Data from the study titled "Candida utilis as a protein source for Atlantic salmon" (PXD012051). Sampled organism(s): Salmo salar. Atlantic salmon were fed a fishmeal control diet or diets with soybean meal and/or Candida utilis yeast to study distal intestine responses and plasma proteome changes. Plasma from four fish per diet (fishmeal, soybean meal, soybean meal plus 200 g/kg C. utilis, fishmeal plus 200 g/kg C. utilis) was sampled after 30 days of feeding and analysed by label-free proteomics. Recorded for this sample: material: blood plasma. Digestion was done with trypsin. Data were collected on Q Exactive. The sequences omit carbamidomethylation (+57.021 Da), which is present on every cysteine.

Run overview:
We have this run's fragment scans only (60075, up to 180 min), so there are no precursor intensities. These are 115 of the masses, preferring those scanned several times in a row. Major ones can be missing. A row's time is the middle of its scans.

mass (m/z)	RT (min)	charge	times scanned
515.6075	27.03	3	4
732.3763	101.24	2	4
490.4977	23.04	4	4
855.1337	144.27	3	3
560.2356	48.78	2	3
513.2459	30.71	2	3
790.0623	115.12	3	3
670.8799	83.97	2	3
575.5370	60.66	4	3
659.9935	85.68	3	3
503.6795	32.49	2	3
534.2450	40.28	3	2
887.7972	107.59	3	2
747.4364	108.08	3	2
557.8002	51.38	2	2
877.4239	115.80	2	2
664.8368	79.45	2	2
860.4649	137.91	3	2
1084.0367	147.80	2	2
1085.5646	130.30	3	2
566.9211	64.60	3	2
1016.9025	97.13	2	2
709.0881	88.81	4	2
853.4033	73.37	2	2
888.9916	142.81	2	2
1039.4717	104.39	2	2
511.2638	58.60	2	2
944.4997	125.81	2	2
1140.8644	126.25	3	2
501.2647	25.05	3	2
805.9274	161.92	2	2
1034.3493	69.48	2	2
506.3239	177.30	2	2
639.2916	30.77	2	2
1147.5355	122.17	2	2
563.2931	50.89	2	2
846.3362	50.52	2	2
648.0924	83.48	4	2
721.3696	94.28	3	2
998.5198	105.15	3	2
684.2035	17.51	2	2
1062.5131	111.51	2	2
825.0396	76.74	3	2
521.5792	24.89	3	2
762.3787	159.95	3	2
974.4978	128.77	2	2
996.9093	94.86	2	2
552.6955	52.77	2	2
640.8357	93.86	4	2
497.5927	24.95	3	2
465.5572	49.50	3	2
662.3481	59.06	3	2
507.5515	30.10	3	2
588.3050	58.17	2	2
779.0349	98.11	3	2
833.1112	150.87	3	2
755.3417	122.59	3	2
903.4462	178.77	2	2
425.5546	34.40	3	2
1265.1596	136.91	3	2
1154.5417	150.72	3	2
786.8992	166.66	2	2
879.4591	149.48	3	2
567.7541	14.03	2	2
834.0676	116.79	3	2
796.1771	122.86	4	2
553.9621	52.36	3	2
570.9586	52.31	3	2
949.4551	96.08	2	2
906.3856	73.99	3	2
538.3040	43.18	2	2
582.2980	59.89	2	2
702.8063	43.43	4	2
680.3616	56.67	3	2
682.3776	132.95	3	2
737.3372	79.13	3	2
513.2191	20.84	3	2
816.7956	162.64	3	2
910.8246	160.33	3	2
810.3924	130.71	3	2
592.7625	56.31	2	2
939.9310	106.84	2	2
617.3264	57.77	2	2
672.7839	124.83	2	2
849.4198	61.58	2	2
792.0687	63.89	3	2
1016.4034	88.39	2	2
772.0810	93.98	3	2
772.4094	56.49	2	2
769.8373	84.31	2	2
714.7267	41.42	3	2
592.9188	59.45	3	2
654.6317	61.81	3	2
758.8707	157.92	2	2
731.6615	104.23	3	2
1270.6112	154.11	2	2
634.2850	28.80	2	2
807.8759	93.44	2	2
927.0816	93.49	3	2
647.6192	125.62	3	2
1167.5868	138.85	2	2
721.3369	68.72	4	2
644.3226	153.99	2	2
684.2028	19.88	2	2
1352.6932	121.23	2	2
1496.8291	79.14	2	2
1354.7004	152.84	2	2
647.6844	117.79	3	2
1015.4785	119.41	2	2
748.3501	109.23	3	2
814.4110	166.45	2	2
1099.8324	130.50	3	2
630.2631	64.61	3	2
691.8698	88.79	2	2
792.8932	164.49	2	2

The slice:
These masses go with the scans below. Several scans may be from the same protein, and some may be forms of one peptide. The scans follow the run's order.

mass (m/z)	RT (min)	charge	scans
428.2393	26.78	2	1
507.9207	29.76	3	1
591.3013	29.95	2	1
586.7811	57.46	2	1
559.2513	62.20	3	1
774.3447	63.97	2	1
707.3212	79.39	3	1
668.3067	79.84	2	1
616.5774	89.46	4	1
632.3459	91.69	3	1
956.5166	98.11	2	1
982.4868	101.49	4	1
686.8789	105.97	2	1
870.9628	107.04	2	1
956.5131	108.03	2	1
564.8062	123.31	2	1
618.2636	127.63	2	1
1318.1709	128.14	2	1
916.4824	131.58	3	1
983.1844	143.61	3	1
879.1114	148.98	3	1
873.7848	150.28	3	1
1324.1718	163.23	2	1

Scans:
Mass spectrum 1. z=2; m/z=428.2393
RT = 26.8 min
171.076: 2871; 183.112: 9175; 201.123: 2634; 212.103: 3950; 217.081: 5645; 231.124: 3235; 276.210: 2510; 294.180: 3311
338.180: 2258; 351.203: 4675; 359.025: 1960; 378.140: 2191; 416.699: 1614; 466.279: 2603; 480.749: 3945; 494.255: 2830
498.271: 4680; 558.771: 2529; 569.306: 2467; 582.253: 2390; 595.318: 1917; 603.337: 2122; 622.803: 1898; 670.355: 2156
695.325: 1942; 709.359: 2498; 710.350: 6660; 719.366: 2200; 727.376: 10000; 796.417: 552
ID: KGTAFGFK
Probability: 99%
Protein: Serotransferrin-1 (tf1, P80426) (or a close relative)
Peak identities: 294.180 (y2), 351.203 (y3), 498.271 (y4), 569.306 (y5), 670.355 (y6), 727.376 (y7), 709.359 (b7), 710.350 (y7-NH3)

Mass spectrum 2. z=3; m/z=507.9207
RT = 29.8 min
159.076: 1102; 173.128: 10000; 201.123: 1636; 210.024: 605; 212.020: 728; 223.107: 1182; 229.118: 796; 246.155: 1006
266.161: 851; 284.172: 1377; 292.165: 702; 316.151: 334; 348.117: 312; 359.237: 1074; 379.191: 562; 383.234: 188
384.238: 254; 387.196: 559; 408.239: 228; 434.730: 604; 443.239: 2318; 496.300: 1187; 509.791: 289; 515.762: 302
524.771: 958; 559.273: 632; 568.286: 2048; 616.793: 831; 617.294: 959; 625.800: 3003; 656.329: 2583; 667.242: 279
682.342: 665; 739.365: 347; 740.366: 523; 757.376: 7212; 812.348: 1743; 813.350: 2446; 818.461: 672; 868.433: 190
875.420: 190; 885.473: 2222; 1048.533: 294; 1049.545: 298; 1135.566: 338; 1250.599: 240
ID: ASIDSYKTCHLAR
Probability: 99%
Protein: Serotransferrin-1 (tf1, P80426) (or a close relative)
Peak identities: 246.155 (y2), 359.237 (y3), 496.300 (y4), 656.329 (y5), 757.376 (y6), 379.191 (y6++), 885.473 (y7), 443.239 (y7++), 1048.533 (y8), 524.771 (y8++), 1135.566 (y9), 568.286 (y9++), 1250.599 (y10), 625.800 (y10++), 682.342 (y11++), 159.076 (b2), 739.365 (y6-H2O), 434.730 (y7-NH3++), 515.762 (y8-H2O++), 616.793 (y10-H2O++), 173.128 (internal SI-CO), 201.123 (internal SI), 229.118 (internal ID), 292.165 (internal YK), 316.151 (internal SID), 617.294 (y10-H2O++ 13C)

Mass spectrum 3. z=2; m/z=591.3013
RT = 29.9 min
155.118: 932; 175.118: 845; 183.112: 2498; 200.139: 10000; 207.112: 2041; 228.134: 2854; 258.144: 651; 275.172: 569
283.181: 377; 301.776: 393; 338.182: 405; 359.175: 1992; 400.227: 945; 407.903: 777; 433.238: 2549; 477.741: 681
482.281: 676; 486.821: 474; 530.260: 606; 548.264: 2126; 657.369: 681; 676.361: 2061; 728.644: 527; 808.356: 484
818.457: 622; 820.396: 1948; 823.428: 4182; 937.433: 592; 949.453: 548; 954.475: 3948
ID: NLMFKDSAQK
Probability: 99%
Protein: Serotransferrin-1 (tf1, P80426) (or a close relative)
Peak identities: 275.172 (y2), 433.238 (y4), 548.264 (y5), 676.361 (y6), 823.428 (y7), 954.475 (y8), 477.741 (y8++), 228.134 (b2), 359.175 (b3), 258.144 (y2-NH3), 530.260 (y5-H2O), 937.433 (y8-NH3), 200.139 (a2)

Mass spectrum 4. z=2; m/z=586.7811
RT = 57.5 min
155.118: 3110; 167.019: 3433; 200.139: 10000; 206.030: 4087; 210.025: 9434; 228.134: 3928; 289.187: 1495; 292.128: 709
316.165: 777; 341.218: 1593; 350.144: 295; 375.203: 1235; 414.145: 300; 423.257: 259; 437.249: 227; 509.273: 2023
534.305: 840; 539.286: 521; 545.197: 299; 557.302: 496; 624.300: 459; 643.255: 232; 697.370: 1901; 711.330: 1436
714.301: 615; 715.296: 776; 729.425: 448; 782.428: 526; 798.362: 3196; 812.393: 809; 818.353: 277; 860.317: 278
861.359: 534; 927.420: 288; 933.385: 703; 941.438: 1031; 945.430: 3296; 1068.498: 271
ID: NLFSSDGYAAK
Probability: 99%
Protein: Serotransferrin-1 (tf1, P80426) (or a close relative)
Peak identities: 289.187 (y3), 509.273 (y5), 624.300 (y6), 711.330 (y7), 798.362 (y8), 945.430 (y9), 228.134 (b2), 375.203 (b3), 927.420 (y9-H2O), 200.139 (a2), 292.128 (internal GYA)

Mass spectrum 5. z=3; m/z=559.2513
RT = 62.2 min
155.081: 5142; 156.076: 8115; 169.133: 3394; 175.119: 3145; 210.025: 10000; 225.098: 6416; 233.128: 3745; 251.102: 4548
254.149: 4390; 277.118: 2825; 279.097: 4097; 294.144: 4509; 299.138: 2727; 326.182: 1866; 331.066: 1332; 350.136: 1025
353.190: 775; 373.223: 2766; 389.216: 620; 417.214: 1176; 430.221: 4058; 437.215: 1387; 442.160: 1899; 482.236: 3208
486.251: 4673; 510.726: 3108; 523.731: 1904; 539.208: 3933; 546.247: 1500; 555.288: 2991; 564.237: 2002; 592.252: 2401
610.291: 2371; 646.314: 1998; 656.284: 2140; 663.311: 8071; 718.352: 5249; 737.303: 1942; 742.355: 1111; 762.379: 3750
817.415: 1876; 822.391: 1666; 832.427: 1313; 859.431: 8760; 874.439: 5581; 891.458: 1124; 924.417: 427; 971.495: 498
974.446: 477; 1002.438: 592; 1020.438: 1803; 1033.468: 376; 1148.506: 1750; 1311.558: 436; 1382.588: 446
ID: SHKEPYYDYAGAFQ
Probability: 99%
Protein: Serotransferrin-1 (tf1, P80426) (or a close relative)
Peak identities: 294.144 (y2), 225.098 (b2), 353.190 (b3), 482.236 (b4), 742.355 (b6), 1020.438 (b8), 510.726 (b8++), 592.252 (b9++), 1311.558 (b11), 656.284 (b11++), 1382.588 (b12), 277.118 (y2-NH3), 1002.438 (b8-H2O)

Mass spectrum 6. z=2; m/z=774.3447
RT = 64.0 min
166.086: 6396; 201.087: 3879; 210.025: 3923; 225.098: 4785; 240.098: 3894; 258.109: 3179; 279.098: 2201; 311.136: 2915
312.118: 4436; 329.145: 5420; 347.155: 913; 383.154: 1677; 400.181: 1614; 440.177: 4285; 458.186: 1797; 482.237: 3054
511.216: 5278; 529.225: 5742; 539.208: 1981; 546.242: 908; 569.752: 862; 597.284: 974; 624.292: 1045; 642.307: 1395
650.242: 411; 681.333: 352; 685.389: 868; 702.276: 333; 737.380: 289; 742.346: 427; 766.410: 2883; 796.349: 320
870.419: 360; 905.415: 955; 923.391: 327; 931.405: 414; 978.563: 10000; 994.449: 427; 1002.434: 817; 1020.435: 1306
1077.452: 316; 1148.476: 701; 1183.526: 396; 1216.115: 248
Compared with scan 5, the neutral mass is about 128.06 Da lighter. Shared peaks include scan 5's b2, b4, b6 and b8. Moved by the same mass: scan 5's y2 to 166.086 (y1 here).
ID: SHKEPYYDYAGAF
Probability: 99%
Protein: Serotransferrin-1 (tf1, P80426) (or a close relative)
Peak identities: 166.086 (y1), 225.098 (b2), 482.237 (b4), 742.346 (b6), 905.415 (b7), 1020.435 (b8), 1002.434 (b8-H2O)

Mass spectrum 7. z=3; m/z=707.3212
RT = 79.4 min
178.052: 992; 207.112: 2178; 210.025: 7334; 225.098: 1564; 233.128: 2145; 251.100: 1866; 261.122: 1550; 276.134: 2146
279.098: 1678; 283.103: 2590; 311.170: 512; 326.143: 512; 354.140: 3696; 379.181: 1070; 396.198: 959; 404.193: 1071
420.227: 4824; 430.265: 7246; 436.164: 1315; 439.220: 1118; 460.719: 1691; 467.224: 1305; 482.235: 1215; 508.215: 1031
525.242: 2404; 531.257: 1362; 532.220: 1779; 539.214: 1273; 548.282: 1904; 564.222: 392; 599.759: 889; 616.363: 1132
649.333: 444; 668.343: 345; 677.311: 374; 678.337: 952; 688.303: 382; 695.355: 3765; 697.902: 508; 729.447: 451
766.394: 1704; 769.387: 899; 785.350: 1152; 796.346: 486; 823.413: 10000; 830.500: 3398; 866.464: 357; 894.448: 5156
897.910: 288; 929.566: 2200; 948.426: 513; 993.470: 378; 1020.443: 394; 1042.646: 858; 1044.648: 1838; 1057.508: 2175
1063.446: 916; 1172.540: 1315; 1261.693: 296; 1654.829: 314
ID: SHK(carb)EPYYDYAGAFQCLK
Probability: 90%
Protein: Serotransferrin-1 (tf1, P80426) (or a close relative)
Peak identities: 420.227 (y3), 548.282 (y4), 695.355 (y5), 766.394 (y6), 823.413 (y7), 894.448 (y8), 1057.508 (y9), 1172.540 (y10), 225.098 (b2), 396.198 (b3), 525.242 (b4), 785.350 (b6), 948.426 (b7), 1063.446 (b8), 531.257 (y4-NH3), 439.220 (y8-NH3++), 508.215 (b4-NH3), 233.128 (internal PY-CO), 251.100 (internal YD-CO), 261.122 (internal PY), 276.134 (internal FQ), 279.098 (internal YD), 404.193 (internal GAFQ), 436.164 (internal FQC), 539.214 (internal PYYD)

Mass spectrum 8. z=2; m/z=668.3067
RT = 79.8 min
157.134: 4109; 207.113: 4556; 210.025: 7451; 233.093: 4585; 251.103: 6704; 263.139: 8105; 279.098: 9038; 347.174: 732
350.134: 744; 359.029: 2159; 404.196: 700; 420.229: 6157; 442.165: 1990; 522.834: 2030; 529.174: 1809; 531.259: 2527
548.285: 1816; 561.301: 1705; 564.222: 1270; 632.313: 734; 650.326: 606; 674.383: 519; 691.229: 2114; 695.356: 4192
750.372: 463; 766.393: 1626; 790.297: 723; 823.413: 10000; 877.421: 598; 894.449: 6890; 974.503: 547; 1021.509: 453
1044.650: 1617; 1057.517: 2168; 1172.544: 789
Compared with scan 7, this peptide measures about 784.34 Da lighter. The peaks in common include that scan's y3, y4, y5, y6, y7, y8, y9 and y10. Shifted by that mass: that scan's b8 to 279.098 (b2 here).
ID: YDYAGAFQCLK
Probability: 99%
Protein: Serotransferrin-1 (tf1, P80426) (or a close relative)
Peak identities: 420.229 (y3), 548.285 (y4), 695.356 (y5), 766.393 (y6), 823.413 (y7), 894.449 (y8), 1057.517 (y9), 1172.544 (y10), 279.098 (b2), 442.165 (b3), 531.259 (y4-NH3), 877.421 (y8-NH3), 251.103 (a2), 347.174 (internal AFQ), 350.134 (internal DYA), 404.196 (internal GAFQ)

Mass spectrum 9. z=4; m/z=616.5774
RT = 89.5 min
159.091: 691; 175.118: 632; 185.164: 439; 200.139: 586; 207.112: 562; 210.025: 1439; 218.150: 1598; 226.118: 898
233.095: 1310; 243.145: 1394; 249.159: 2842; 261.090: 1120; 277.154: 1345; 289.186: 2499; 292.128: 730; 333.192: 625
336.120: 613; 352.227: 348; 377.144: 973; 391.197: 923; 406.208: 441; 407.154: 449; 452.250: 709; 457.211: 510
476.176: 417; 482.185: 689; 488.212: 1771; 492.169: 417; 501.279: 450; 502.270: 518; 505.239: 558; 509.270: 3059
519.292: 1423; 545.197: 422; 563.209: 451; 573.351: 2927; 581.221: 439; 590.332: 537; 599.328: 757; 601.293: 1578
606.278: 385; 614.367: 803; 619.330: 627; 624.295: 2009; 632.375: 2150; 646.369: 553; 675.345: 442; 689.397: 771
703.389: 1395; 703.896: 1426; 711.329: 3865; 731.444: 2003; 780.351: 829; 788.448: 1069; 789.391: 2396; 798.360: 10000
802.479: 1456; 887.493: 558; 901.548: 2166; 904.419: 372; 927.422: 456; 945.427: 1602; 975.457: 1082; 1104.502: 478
Against scan 4, the neutral mass is about 1290.73 Da heavier. The peaks in common include that scan's y3, y5, y6, y7, y8 and y9.
ID: IYNKLVAVKDFNLFSSDGYAAK
Probability: 99%
Protein: Serotransferrin-1 (tf1, P80426) (or a close relative)
Peak identities: 218.150 (y2), 289.186 (y3), 452.250 (y4), 509.270 (y5), 624.295 (y6), 711.329 (y7), 798.360 (y8), 945.427 (y9), 277.154 (b2), 391.197 (b3), 519.292 (b4), 632.375 (b5), 731.444 (b6), 802.479 (b7), 901.548 (b8), 646.369 (b11++), 703.389 (b12++), 200.139 (y2-H2O), 780.351 (y8-H2O), 927.422 (y9-H2O), 501.279 (b4-H2O), 614.367 (b5-H2O), 249.159 (a2), 243.145 (internal NK), 292.128 (internal GYA), 336.120 (internal DGY), 377.144 (internal DFN), 406.208 (internal YNK), 407.154 (internal DGYA), 505.239 (internal KDFN), 703.896 (b12++ 13C)

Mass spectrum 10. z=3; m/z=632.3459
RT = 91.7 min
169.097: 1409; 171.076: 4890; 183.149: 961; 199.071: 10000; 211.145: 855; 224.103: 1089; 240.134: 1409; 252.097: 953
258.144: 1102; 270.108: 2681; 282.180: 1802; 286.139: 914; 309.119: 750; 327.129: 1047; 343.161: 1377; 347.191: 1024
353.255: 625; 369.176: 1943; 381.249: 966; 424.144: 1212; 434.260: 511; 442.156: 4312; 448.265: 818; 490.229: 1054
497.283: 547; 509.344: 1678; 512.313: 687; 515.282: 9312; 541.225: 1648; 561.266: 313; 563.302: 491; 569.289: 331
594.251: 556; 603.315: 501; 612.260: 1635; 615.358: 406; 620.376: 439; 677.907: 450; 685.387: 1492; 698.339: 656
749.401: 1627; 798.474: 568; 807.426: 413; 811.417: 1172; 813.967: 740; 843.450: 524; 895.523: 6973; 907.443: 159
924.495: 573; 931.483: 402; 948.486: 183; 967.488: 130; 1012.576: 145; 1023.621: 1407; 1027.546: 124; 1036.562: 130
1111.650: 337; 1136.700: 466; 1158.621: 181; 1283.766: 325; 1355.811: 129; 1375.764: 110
ID: (+26)-DGAGDVAFIKPLAVPAAEK
Probability: 90%
Protein: Serotransferrin-1 (tf1, P80426) (or a close relative)
Peak identities: 347.191 (y3), 515.282 (y5), 258.144 (y5++), 685.387 (y7), 798.474 (y8), 895.523 (y9), 448.265 (y9++), 1023.621 (y10), 512.313 (y10++), 1136.700 (y11), 1283.766 (y12), 677.907 (y13++), 199.071 (b2), 270.108 (b3), 327.129 (b4), 442.156 (b5), 541.225 (b6), 612.260 (b7), 252.097 (b3-H2O), 309.119 (b4-H2O), 424.144 (b5-H2O), 594.251 (b7-H2O), 171.076 (a2), 169.097 (internal PA), 183.149 (internal PL-CO), 211.145 (internal PL), 240.134 (internal PAA), 282.180 (internal PLA), 286.139 (internal DVA), 343.161 (internal AGDV), 369.176 (internal PAAE), 381.249 (internal PLAV)

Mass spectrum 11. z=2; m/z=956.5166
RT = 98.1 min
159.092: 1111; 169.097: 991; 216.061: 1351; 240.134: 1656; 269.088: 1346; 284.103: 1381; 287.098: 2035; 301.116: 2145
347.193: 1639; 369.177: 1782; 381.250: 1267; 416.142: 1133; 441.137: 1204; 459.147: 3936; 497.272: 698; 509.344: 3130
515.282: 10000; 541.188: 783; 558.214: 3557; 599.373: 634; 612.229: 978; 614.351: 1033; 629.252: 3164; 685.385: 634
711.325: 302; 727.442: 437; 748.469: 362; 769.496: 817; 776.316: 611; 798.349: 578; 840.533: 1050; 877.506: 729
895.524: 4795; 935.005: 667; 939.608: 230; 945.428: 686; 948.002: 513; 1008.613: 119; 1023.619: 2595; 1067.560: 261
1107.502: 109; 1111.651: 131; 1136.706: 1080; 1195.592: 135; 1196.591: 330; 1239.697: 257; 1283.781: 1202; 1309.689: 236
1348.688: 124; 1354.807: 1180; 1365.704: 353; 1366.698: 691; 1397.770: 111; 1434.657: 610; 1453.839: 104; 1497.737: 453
Relative to scan 10, this peptide measures about 17.00 Da heavier. The peaks in common include that scan's y3, y5, y7, y9, y10, y11 and y12. Shifted by that mass: scan 10's b5 to 459.147, b6 to 558.214, b7 to 629.252.
ID: (carb)-DGAGDVAFIKPLAVPAAEK
Probability: 85%
Protein: Serotransferrin-1 (tf1, P80426) (or a close relative)
Peak identities: 347.193 (y3), 515.282 (y5), 614.351 (y6), 685.385 (y7), 895.524 (y9), 1023.619 (y10), 1136.706 (y11), 1283.781 (y12), 1354.807 (y13), 727.442 (y14++), 216.061 (b2), 287.098 (b3), 459.147 (b5), 558.214 (b6), 629.252 (b7), 776.316 (b8), 497.272 (y5-H2O), 269.088 (b3-H2O), 441.137 (b5-H2O), 948.002 (precursor-NH3++), 169.097 (internal PA), 240.134 (internal PAA), 301.116 (internal GAGD), 369.177 (internal PAAE), 381.250 (internal PLAV)

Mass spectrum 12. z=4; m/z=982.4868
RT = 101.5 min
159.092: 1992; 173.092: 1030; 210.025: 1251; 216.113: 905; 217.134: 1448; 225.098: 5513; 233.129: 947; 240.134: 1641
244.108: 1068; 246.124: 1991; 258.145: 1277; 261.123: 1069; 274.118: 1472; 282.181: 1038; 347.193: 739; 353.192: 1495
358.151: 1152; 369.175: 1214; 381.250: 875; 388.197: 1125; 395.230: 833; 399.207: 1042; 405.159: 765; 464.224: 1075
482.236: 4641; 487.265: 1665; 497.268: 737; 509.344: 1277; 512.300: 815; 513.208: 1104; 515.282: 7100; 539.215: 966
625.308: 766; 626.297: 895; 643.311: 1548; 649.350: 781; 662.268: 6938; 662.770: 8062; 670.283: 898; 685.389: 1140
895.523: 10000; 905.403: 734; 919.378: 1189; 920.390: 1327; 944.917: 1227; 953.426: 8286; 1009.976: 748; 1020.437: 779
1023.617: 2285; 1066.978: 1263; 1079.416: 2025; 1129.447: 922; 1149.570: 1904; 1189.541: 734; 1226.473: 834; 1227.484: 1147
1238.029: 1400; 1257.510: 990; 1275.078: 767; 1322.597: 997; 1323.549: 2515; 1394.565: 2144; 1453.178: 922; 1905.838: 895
Against scan 5, this peptide measures about 2251.19 Da heavier. Recurring here: scan 5's b2, b3, b4 and b8.
ID: SHKEPYYDYAGAFQCLKDGAGDVAFIKPLAVPAAEK
Probability: 90%
Protein: Serotransferrin-1 (tf1, P80426) (or a close relative)
Peak identities: 347.193 (y3), 515.282 (y5), 258.145 (y5++), 685.389 (y7), 895.523 (y9), 1023.617 (y10), 225.098 (b2), 353.192 (b3), 482.236 (b4), 1020.437 (b8), 1322.597 (b24++), 497.268 (y5-H2O), 464.224 (b4-H2O), 240.134 (internal PAA), 282.181 (internal PLA), 369.175 (internal PAAE), 381.250 (internal PLAV), 539.215 (internal PYYD)

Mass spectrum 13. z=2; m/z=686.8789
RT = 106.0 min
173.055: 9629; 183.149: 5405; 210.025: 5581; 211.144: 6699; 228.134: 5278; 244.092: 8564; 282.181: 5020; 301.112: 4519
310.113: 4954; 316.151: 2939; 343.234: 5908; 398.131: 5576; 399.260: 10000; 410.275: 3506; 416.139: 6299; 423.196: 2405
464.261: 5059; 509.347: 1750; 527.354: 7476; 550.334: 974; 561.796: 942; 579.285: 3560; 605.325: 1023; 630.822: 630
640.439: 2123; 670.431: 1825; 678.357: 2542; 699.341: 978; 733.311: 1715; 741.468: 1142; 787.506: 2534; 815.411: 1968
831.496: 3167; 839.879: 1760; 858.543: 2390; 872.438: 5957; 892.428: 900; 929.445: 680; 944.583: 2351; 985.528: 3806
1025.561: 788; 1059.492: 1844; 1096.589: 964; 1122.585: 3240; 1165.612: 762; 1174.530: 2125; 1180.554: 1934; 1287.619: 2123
ID: DGAGDVAFIKPLAV
Probability: 99%
Protein: Serotransferrin-1 (tf1, P80426) (or a close relative)
Peak identities: 399.260 (y4), 527.354 (y5), 640.439 (y6), 787.506 (y7), 858.543 (y8), 173.055 (b2), 244.092 (b3), 301.112 (b4), 416.139 (b5), 733.311 (b8), 398.131 (b5-H2O), 678.357 (precursor-NH3++), 282.181 (internal PLA), 410.275 (internal KPLA)

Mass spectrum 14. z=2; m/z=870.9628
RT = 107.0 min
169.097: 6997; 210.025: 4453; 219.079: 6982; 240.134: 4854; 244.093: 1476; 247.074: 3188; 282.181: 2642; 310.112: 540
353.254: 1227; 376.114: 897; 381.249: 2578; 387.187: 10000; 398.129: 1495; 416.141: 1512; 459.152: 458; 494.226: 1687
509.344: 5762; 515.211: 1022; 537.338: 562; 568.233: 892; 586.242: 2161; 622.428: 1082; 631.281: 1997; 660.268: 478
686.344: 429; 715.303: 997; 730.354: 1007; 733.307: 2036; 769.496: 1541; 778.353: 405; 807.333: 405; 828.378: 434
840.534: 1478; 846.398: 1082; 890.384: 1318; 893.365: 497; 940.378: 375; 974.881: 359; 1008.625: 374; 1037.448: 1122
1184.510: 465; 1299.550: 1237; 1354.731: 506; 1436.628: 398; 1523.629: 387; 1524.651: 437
Relative to scan 13, the neutral mass is about 368.17 Da heavier. Shared peaks include scan 13's b3, b5 and b8.
ID: DGAGDVAFIKPLAVPAAE
Probability: 90%
Protein: Serotransferrin-1 (tf1, P80426) (or a close relative)
Peak identities: 387.187 (y4), 244.093 (b3), 416.141 (b5), 515.211 (b6), 586.242 (b7), 733.307 (b8), 846.398 (b9), 1354.731 (b14), 398.129 (b5-H2O), 568.233 (b7-H2O), 715.303 (b8-H2O), 828.378 (b9-H2O), 240.134 (internal PAA), 282.181 (internal PLA), 381.249 (internal PLAV)

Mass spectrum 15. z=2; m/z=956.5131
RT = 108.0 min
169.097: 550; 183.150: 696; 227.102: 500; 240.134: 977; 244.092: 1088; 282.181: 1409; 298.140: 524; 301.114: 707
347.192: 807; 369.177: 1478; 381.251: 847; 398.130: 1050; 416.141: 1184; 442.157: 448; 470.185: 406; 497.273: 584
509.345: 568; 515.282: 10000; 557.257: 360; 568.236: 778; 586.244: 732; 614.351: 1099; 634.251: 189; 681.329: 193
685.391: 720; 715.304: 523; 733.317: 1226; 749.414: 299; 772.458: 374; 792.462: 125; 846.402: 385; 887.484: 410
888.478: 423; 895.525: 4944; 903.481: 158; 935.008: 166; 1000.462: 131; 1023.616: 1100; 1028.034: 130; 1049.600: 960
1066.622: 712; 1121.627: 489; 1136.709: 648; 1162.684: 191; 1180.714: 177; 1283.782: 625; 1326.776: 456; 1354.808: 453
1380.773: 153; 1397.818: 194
The same precursor as scan 11, but 10 min later. A modification may sit on another residue here, which would move the fragments between the two sites. Recurring here: scan 11's y3, y5, y6, y7 and y9.
ID: DGAGDVAFIK(carb)PLAVPAAEK
Probability: 90%
Protein: Serotransferrin-1 (tf1, P80426) (or a close relative)
Peak identities: 347.192 (y3), 515.282 (y5), 614.351 (y6), 685.391 (y7), 895.525 (y9), 1066.622 (y10), 1326.776 (y12), 1397.818 (y13), 244.092 (b3), 301.114 (b4), 416.141 (b5), 586.244 (b7), 733.317 (b8), 846.402 (b9), 497.273 (y5-H2O), 1049.600 (y10-NH3), 1162.684 (y11-NH3), 1380.773 (y13-NH3), 398.130 (b5-H2O), 568.236 (b7-H2O), 715.304 (b8-H2O), 1000.462 (b10-NH3), 169.097 (internal PA), 240.134 (internal PAA), 282.181 (internal PLA), 369.177 (internal PAAE), 381.251 (internal PLAV)

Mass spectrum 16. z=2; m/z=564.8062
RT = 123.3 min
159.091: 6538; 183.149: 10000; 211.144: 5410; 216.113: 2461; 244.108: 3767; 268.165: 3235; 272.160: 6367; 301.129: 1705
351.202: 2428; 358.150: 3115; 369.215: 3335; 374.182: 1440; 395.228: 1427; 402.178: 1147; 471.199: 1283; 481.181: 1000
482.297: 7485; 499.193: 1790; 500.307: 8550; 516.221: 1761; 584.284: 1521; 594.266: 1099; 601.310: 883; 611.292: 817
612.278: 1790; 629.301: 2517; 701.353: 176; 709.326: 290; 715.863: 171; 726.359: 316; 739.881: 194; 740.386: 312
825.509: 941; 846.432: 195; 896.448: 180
ID: SAGWNIPIGTL
Probability: 99%
Protein: Serotransferrin-1 (tf1, P80426) (or a close relative)
Peak identities: 500.307 (y5), 402.178 (b4), 516.221 (b5), 629.301 (b6), 726.359 (b7), 272.160 (y3-H2O), 482.297 (y5-H2O), 499.193 (b5-NH3), 611.292 (b6-H2O), 612.278 (b6-NH3), 709.326 (b7-NH3), 374.182 (a4), 601.310 (a6), 183.149 (internal IP-CO), 211.144 (internal IP), 216.113 (internal GW-CO), 244.108 (internal GW), 268.165 (internal PIG), 301.129 (internal WN), 358.150 (internal GWN), 369.215 (internal PIGT), 159.091 (imm. W)

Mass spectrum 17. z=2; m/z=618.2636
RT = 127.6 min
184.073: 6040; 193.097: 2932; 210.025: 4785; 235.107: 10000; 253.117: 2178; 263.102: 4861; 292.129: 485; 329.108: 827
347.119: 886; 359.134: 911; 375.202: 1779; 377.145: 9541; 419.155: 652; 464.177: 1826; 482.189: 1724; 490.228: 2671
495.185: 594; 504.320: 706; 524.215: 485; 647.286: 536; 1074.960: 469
ID: DFNLFSSDGYA
Probability: 75%
Protein: Serotransferrin-1 (tf1, P80426) (or a close relative), if the peptide is right
Peak identities: 253.117 (y2), 263.102 (b2), 377.145 (b3), 490.228 (b4), 292.129 (y3-H2O), 359.134 (b3-H2O), 235.107 (a2), 347.119 (internal SSDG), 375.202 (internal FNL)

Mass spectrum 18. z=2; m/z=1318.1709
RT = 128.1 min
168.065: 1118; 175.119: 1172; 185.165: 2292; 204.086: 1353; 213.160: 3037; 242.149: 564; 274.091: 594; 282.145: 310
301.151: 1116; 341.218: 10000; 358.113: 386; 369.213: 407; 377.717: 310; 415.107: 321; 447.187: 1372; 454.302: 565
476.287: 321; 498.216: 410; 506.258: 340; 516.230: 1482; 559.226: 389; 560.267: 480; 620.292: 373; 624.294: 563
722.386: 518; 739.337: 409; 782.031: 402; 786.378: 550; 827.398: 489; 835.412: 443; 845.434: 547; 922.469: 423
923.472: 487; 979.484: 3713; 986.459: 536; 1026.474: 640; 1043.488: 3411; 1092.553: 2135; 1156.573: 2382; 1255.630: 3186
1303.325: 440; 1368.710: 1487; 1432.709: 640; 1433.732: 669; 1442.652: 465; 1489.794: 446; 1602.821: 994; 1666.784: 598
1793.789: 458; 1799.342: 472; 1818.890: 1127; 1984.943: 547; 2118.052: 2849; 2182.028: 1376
ID: LVQLPTTTDSFLYLGAEYM(ox)STIR
Probability: 99%
Protein: Serotransferrin-1 (tf1, P80426) (or a close relative)
Peak identities: 175.119 (y1), 476.287 (y4), 786.378 (y6), 986.459 (y8), 1043.488 (y9), 1156.573 (y10), 1432.709 (y12), 1666.784 (y14), 2182.028 (y19), 213.160 (b2), 341.218 (b3), 454.302 (b4), 722.386 (y6-CH4SO), 979.484 (y9-CH4SO), 1026.474 (y9-NH3), 1255.630 (y11-CH4SO), 1368.710 (y12-CH4SO), 1602.821 (y14-CH4SO), 1818.890 (y16-CH4SO), 185.165 (a2), 242.149 (internal QL), 516.230 (internal PTTTD)

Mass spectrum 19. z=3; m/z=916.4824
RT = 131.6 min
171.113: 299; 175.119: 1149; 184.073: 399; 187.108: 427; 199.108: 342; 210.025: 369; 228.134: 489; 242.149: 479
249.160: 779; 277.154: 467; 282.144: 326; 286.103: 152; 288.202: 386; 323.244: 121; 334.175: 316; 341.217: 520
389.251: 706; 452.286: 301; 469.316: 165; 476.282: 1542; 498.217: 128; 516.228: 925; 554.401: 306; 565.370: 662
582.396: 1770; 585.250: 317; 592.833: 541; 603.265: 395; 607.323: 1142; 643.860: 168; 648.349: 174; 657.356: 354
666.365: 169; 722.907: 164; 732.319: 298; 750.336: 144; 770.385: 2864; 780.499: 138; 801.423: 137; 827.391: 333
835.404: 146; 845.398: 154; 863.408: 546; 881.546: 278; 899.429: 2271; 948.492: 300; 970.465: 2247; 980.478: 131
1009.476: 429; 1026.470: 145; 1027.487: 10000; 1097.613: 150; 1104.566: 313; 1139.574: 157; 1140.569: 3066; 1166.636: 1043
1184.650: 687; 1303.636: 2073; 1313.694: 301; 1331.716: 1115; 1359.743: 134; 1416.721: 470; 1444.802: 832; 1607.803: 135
ID: KLVQLPTTTDSFLYLGAEYMSTIR
Probability: 99%
Protein: Serotransferrin-1 (tf1, P80426) (or a close relative)
Peak identities: 175.119 (y1), 288.202 (y2), 389.251 (y3), 476.282 (y4), 607.323 (y5), 770.385 (y6), 899.429 (y7), 970.465 (y8), 1027.487 (y9), 1140.569 (y10), 1303.636 (y11), 1416.721 (y12), 469.316 (b4), 582.396 (b5), 780.499 (b7), 881.546 (b8), 1097.613 (b10), 1184.650 (b11), 592.833 (b11++), 1331.716 (b12), 666.365 (b12++), 1444.802 (b13), 722.907 (b13++), 1009.476 (y9-H2O), 323.244 (b3-H2O), 452.286 (b4-NH3), 565.370 (b5-NH3), 1166.636 (b11-H2O), 657.356 (b12-H2O++), 554.401 (a5), 171.113 (internal LG), 199.108 (internal PT), 228.134 (internal VQ), 242.149 (internal QL), 249.160 (internal LY-CO), 277.154 (internal LY), 334.175 (internal YLG), 341.217 (internal LVQ), 516.228 (internal PTTTD), 603.265 (internal PTTTDS)

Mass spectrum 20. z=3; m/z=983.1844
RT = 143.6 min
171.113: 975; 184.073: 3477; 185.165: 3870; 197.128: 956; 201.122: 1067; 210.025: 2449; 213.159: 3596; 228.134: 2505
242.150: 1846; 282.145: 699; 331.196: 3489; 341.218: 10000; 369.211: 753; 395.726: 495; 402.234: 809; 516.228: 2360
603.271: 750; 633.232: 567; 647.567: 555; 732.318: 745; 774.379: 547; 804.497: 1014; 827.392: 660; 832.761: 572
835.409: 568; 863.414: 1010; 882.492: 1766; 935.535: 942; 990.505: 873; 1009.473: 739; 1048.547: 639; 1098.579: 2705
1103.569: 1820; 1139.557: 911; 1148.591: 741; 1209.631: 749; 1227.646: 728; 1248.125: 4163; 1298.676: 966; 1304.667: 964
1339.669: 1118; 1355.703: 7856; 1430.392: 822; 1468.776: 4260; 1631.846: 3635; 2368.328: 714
Relative to scan 18, this peptide measures about 312.20 Da heavier. Recurring here: that scan's b2 and b3. Shifted by that mass: that scan's y6 to 1098.579 (y9 here), y8 to 1298.676 (y11 here), y9 to 1355.703 (y12 here), y10 to 1468.776 (y13 here).
ID: LVQLPTTTDSFLYLGAEYMSTIRSLK
Probability: 90%
Protein: Serotransferrin-1 (tf1, P80426) (or a close relative)
Peak identities: 804.497 (y7), 935.535 (y8), 1098.579 (y9), 1227.646 (y10), 1298.676 (y11), 1355.703 (y12), 1468.776 (y13), 1631.846 (y14), 1148.591 (y20++), 213.159 (b2), 341.218 (b3), 1209.631 (y10-H2O), 1139.557 (y20-H2O++), 185.165 (a2), 171.113 (internal LG), 201.122 (internal SL), 228.134 (internal VQ), 242.150 (internal QL), 516.228 (internal PTTTD)

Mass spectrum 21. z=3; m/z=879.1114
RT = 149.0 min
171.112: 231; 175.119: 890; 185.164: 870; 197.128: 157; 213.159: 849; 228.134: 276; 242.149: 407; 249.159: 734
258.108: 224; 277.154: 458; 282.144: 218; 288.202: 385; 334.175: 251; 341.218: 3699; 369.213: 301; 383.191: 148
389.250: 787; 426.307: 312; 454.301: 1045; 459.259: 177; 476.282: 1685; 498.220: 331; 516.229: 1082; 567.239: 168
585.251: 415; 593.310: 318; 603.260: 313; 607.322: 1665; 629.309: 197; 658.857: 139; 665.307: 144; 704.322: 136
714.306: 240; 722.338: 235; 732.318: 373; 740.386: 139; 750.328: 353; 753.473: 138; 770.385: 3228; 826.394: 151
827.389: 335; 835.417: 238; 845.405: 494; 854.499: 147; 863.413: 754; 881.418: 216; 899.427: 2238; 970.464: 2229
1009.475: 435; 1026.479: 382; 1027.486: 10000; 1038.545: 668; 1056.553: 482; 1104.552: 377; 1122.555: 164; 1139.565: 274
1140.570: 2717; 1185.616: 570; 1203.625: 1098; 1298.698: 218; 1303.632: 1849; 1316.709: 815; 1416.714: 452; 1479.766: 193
Same neutral mass as scan 18, at another charge, but 21 min later. A modification may sit on another residue here, which would move the fragments between the two sites. Recurring here: scan 18's b2, b3, b4, y1 and y4.
ID: LVQLP(ox)TTTDSFLYLGAEYMSTIR
Probability: 90%
Protein: Serotransferrin-1 (tf1, P80426) (or a close relative)
Peak identities: 175.119 (y1), 288.202 (y2), 389.250 (y3), 476.282 (y4), 607.322 (y5), 770.385 (y6), 899.427 (y7), 970.464 (y8), 1027.486 (y9), 1140.570 (y10), 1303.632 (y11), 1416.714 (y12), 213.159 (b2), 341.218 (b3), 454.301 (b4), 459.259 (y4-NH3), 881.418 (y7-H2O), 1009.475 (y9-H2O), 1122.555 (y10-H2O), 1026.479 (y18-NH3++), 185.164 (a2), 426.307 (a4), 171.112 (internal LG), 228.134 (internal VQ), 242.149 (internal QL), 249.159 (internal LY-CO), 258.108 (internal GAE), 277.154 (internal LY), 334.175 (internal YLG)

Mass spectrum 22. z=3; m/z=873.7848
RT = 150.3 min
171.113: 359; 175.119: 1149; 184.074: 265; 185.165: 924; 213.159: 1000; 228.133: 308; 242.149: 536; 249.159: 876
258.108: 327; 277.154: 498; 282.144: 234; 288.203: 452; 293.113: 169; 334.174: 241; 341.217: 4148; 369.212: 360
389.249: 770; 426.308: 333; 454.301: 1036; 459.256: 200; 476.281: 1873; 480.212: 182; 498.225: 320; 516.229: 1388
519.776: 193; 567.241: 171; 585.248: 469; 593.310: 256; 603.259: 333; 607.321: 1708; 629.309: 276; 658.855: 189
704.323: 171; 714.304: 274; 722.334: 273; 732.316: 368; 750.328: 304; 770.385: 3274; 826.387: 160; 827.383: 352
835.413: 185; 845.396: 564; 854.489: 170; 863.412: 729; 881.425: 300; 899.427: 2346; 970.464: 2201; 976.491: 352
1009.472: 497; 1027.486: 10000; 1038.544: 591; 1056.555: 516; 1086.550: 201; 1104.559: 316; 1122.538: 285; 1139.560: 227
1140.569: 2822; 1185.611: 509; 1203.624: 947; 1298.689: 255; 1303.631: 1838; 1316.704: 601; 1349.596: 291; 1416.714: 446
Compared with scan 21, this peptide measures about 15.98 Da lighter. The peaks in common include that scan's y5, y6, y7, y8, y9, y10, y11 and y12.
ID: LVQLPTTTDSFLYLGAEYMSTIR
Probability: 99%
Protein: Serotransferrin-1 (tf1, P80426) (or a close relative)
Peak identities: 175.119 (y1), 288.203 (y2), 389.249 (y3), 476.281 (y4), 607.321 (y5), 770.385 (y6), 899.427 (y7), 970.464 (y8), 1027.486 (y9), 1140.569 (y10), 1303.631 (y11), 1416.714 (y12), 213.159 (b2), 341.217 (b3), 454.301 (b4), 854.489 (b8), 1056.555 (b10), 1203.624 (b11), 1316.704 (b12), 459.256 (y4-NH3), 881.425 (y7-H2O), 1009.472 (y9-H2O), 1038.544 (b10-H2O), 1185.611 (b11-H2O), 1298.689 (b12-H2O), 185.165 (a2), 426.308 (a4), 171.113 (internal LG), 228.133 (internal VQ), 242.149 (internal QL), 249.159 (internal LY-CO), 258.108 (internal GAE), 277.154 (internal LY), 293.113 (internal EY), 334.174 (internal YLG), 516.229 (internal PTTTD), 603.259 (internal PTTTDS)

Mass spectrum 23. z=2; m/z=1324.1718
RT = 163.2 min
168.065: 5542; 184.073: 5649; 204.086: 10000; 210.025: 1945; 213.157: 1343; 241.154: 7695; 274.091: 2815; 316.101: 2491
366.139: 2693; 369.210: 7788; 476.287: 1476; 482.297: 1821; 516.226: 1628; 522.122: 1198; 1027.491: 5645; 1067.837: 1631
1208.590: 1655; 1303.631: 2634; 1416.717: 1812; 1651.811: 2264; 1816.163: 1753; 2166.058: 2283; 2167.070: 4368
ID: (fo)-LVQLPTTTDSFLYLGAEYMSTIR
Probability: 40%
Protein: Serotransferrin-1 (tf1, P80426) (or a close relative), if the peptide is right
Peak identities: 476.287 (y4), 1027.491 (y9), 1303.631 (y11), 1416.717 (y12), 2166.058 (y19), 241.154 (b2), 369.210 (b3), 482.297 (b4), 213.157 (a2), 516.226 (internal PTTTD), 2167.070 (y19 13C)

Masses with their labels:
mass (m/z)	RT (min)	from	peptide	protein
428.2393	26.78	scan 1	KGTAFGFK	tf1 (or a close relative)
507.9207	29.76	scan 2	ASIDSYKTCHLAR	tf1 (or a close relative)
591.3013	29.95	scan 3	NLMFKDSAQK	tf1 (or a close relative)
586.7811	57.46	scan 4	NLFSSDGYAAK	tf1 (or a close relative)
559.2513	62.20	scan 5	SHKEPYYDYAGAFQ	tf1 (or a close relative)
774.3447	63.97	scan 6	SHKEPYYDYAGAF	tf1 (or a close relative)
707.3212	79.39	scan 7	SHK(carb)EPYYDYAGAFQCLK	tf1 (or a close relative)
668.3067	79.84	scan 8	YDYAGAFQCLK	tf1 (or a close relative)
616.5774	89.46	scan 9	IYNKLVAVKDFNLFSSDGYAAK	tf1 (or a close relative)
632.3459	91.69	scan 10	(+26)-DGAGDVAFIKPLAVPAAEK	tf1 (or a close relative)
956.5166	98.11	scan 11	(carb)-DGAGDVAFIKPLAVPAAEK	tf1 (or a close relative)
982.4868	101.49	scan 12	SHKEPYYDYAGAFQCLKDGAGDVAFIKPLAVPAAEK	tf1 (or a close relative)
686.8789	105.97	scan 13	DGAGDVAFIKPLAV	tf1 (or a close relative)
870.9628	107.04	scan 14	DGAGDVAFIKPLAVPAAE	tf1 (or a close relative)
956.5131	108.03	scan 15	DGAGDVAFIK(carb)PLAVPAAEK	tf1 (or a close relative)
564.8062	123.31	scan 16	SAGWNIPIGTL	tf1 (or a close relative)
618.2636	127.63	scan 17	DFNLFSSDGYA (uncertain)	tf1 (or a close relative), if the peptide is right
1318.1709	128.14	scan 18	LVQLPTTTDSFLYLGAEYM(ox)STIR	tf1 (or a close relative)
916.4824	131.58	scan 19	KLVQLPTTTDSFLYLGAEYMSTIR	tf1 (or a close relative)
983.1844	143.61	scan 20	LVQLPTTTDSFLYLGAEYMSTIRSLK	tf1 (or a close relative)
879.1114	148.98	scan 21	LVQLP(ox)TTTDSFLYLGAEYMSTIR	tf1 (or a close relative)
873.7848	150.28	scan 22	LVQLPTTTDSFLYLGAEYMSTIR	tf1 (or a close relative)
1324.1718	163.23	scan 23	(fo)-LVQLPTTTDSFLYLGAEYMSTIR (only a guess)	tf1 (or a close relative), if the peptide is right

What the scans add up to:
- Scans 1, 2, 3, 4, 5, 6, 7, 8, 9, 10, 11, 12, 13, 14, 15, 16, 18, 19, 20, 21 and 22: 17 peptides of Serotransferrin-1 (tf1, P80426). These scans cover residues 112-119, 134-144, 193-228, 241-253 and 271-328 of its 690 residues. Each could also come from a close relative. Scans 17 and 23 may belong here too.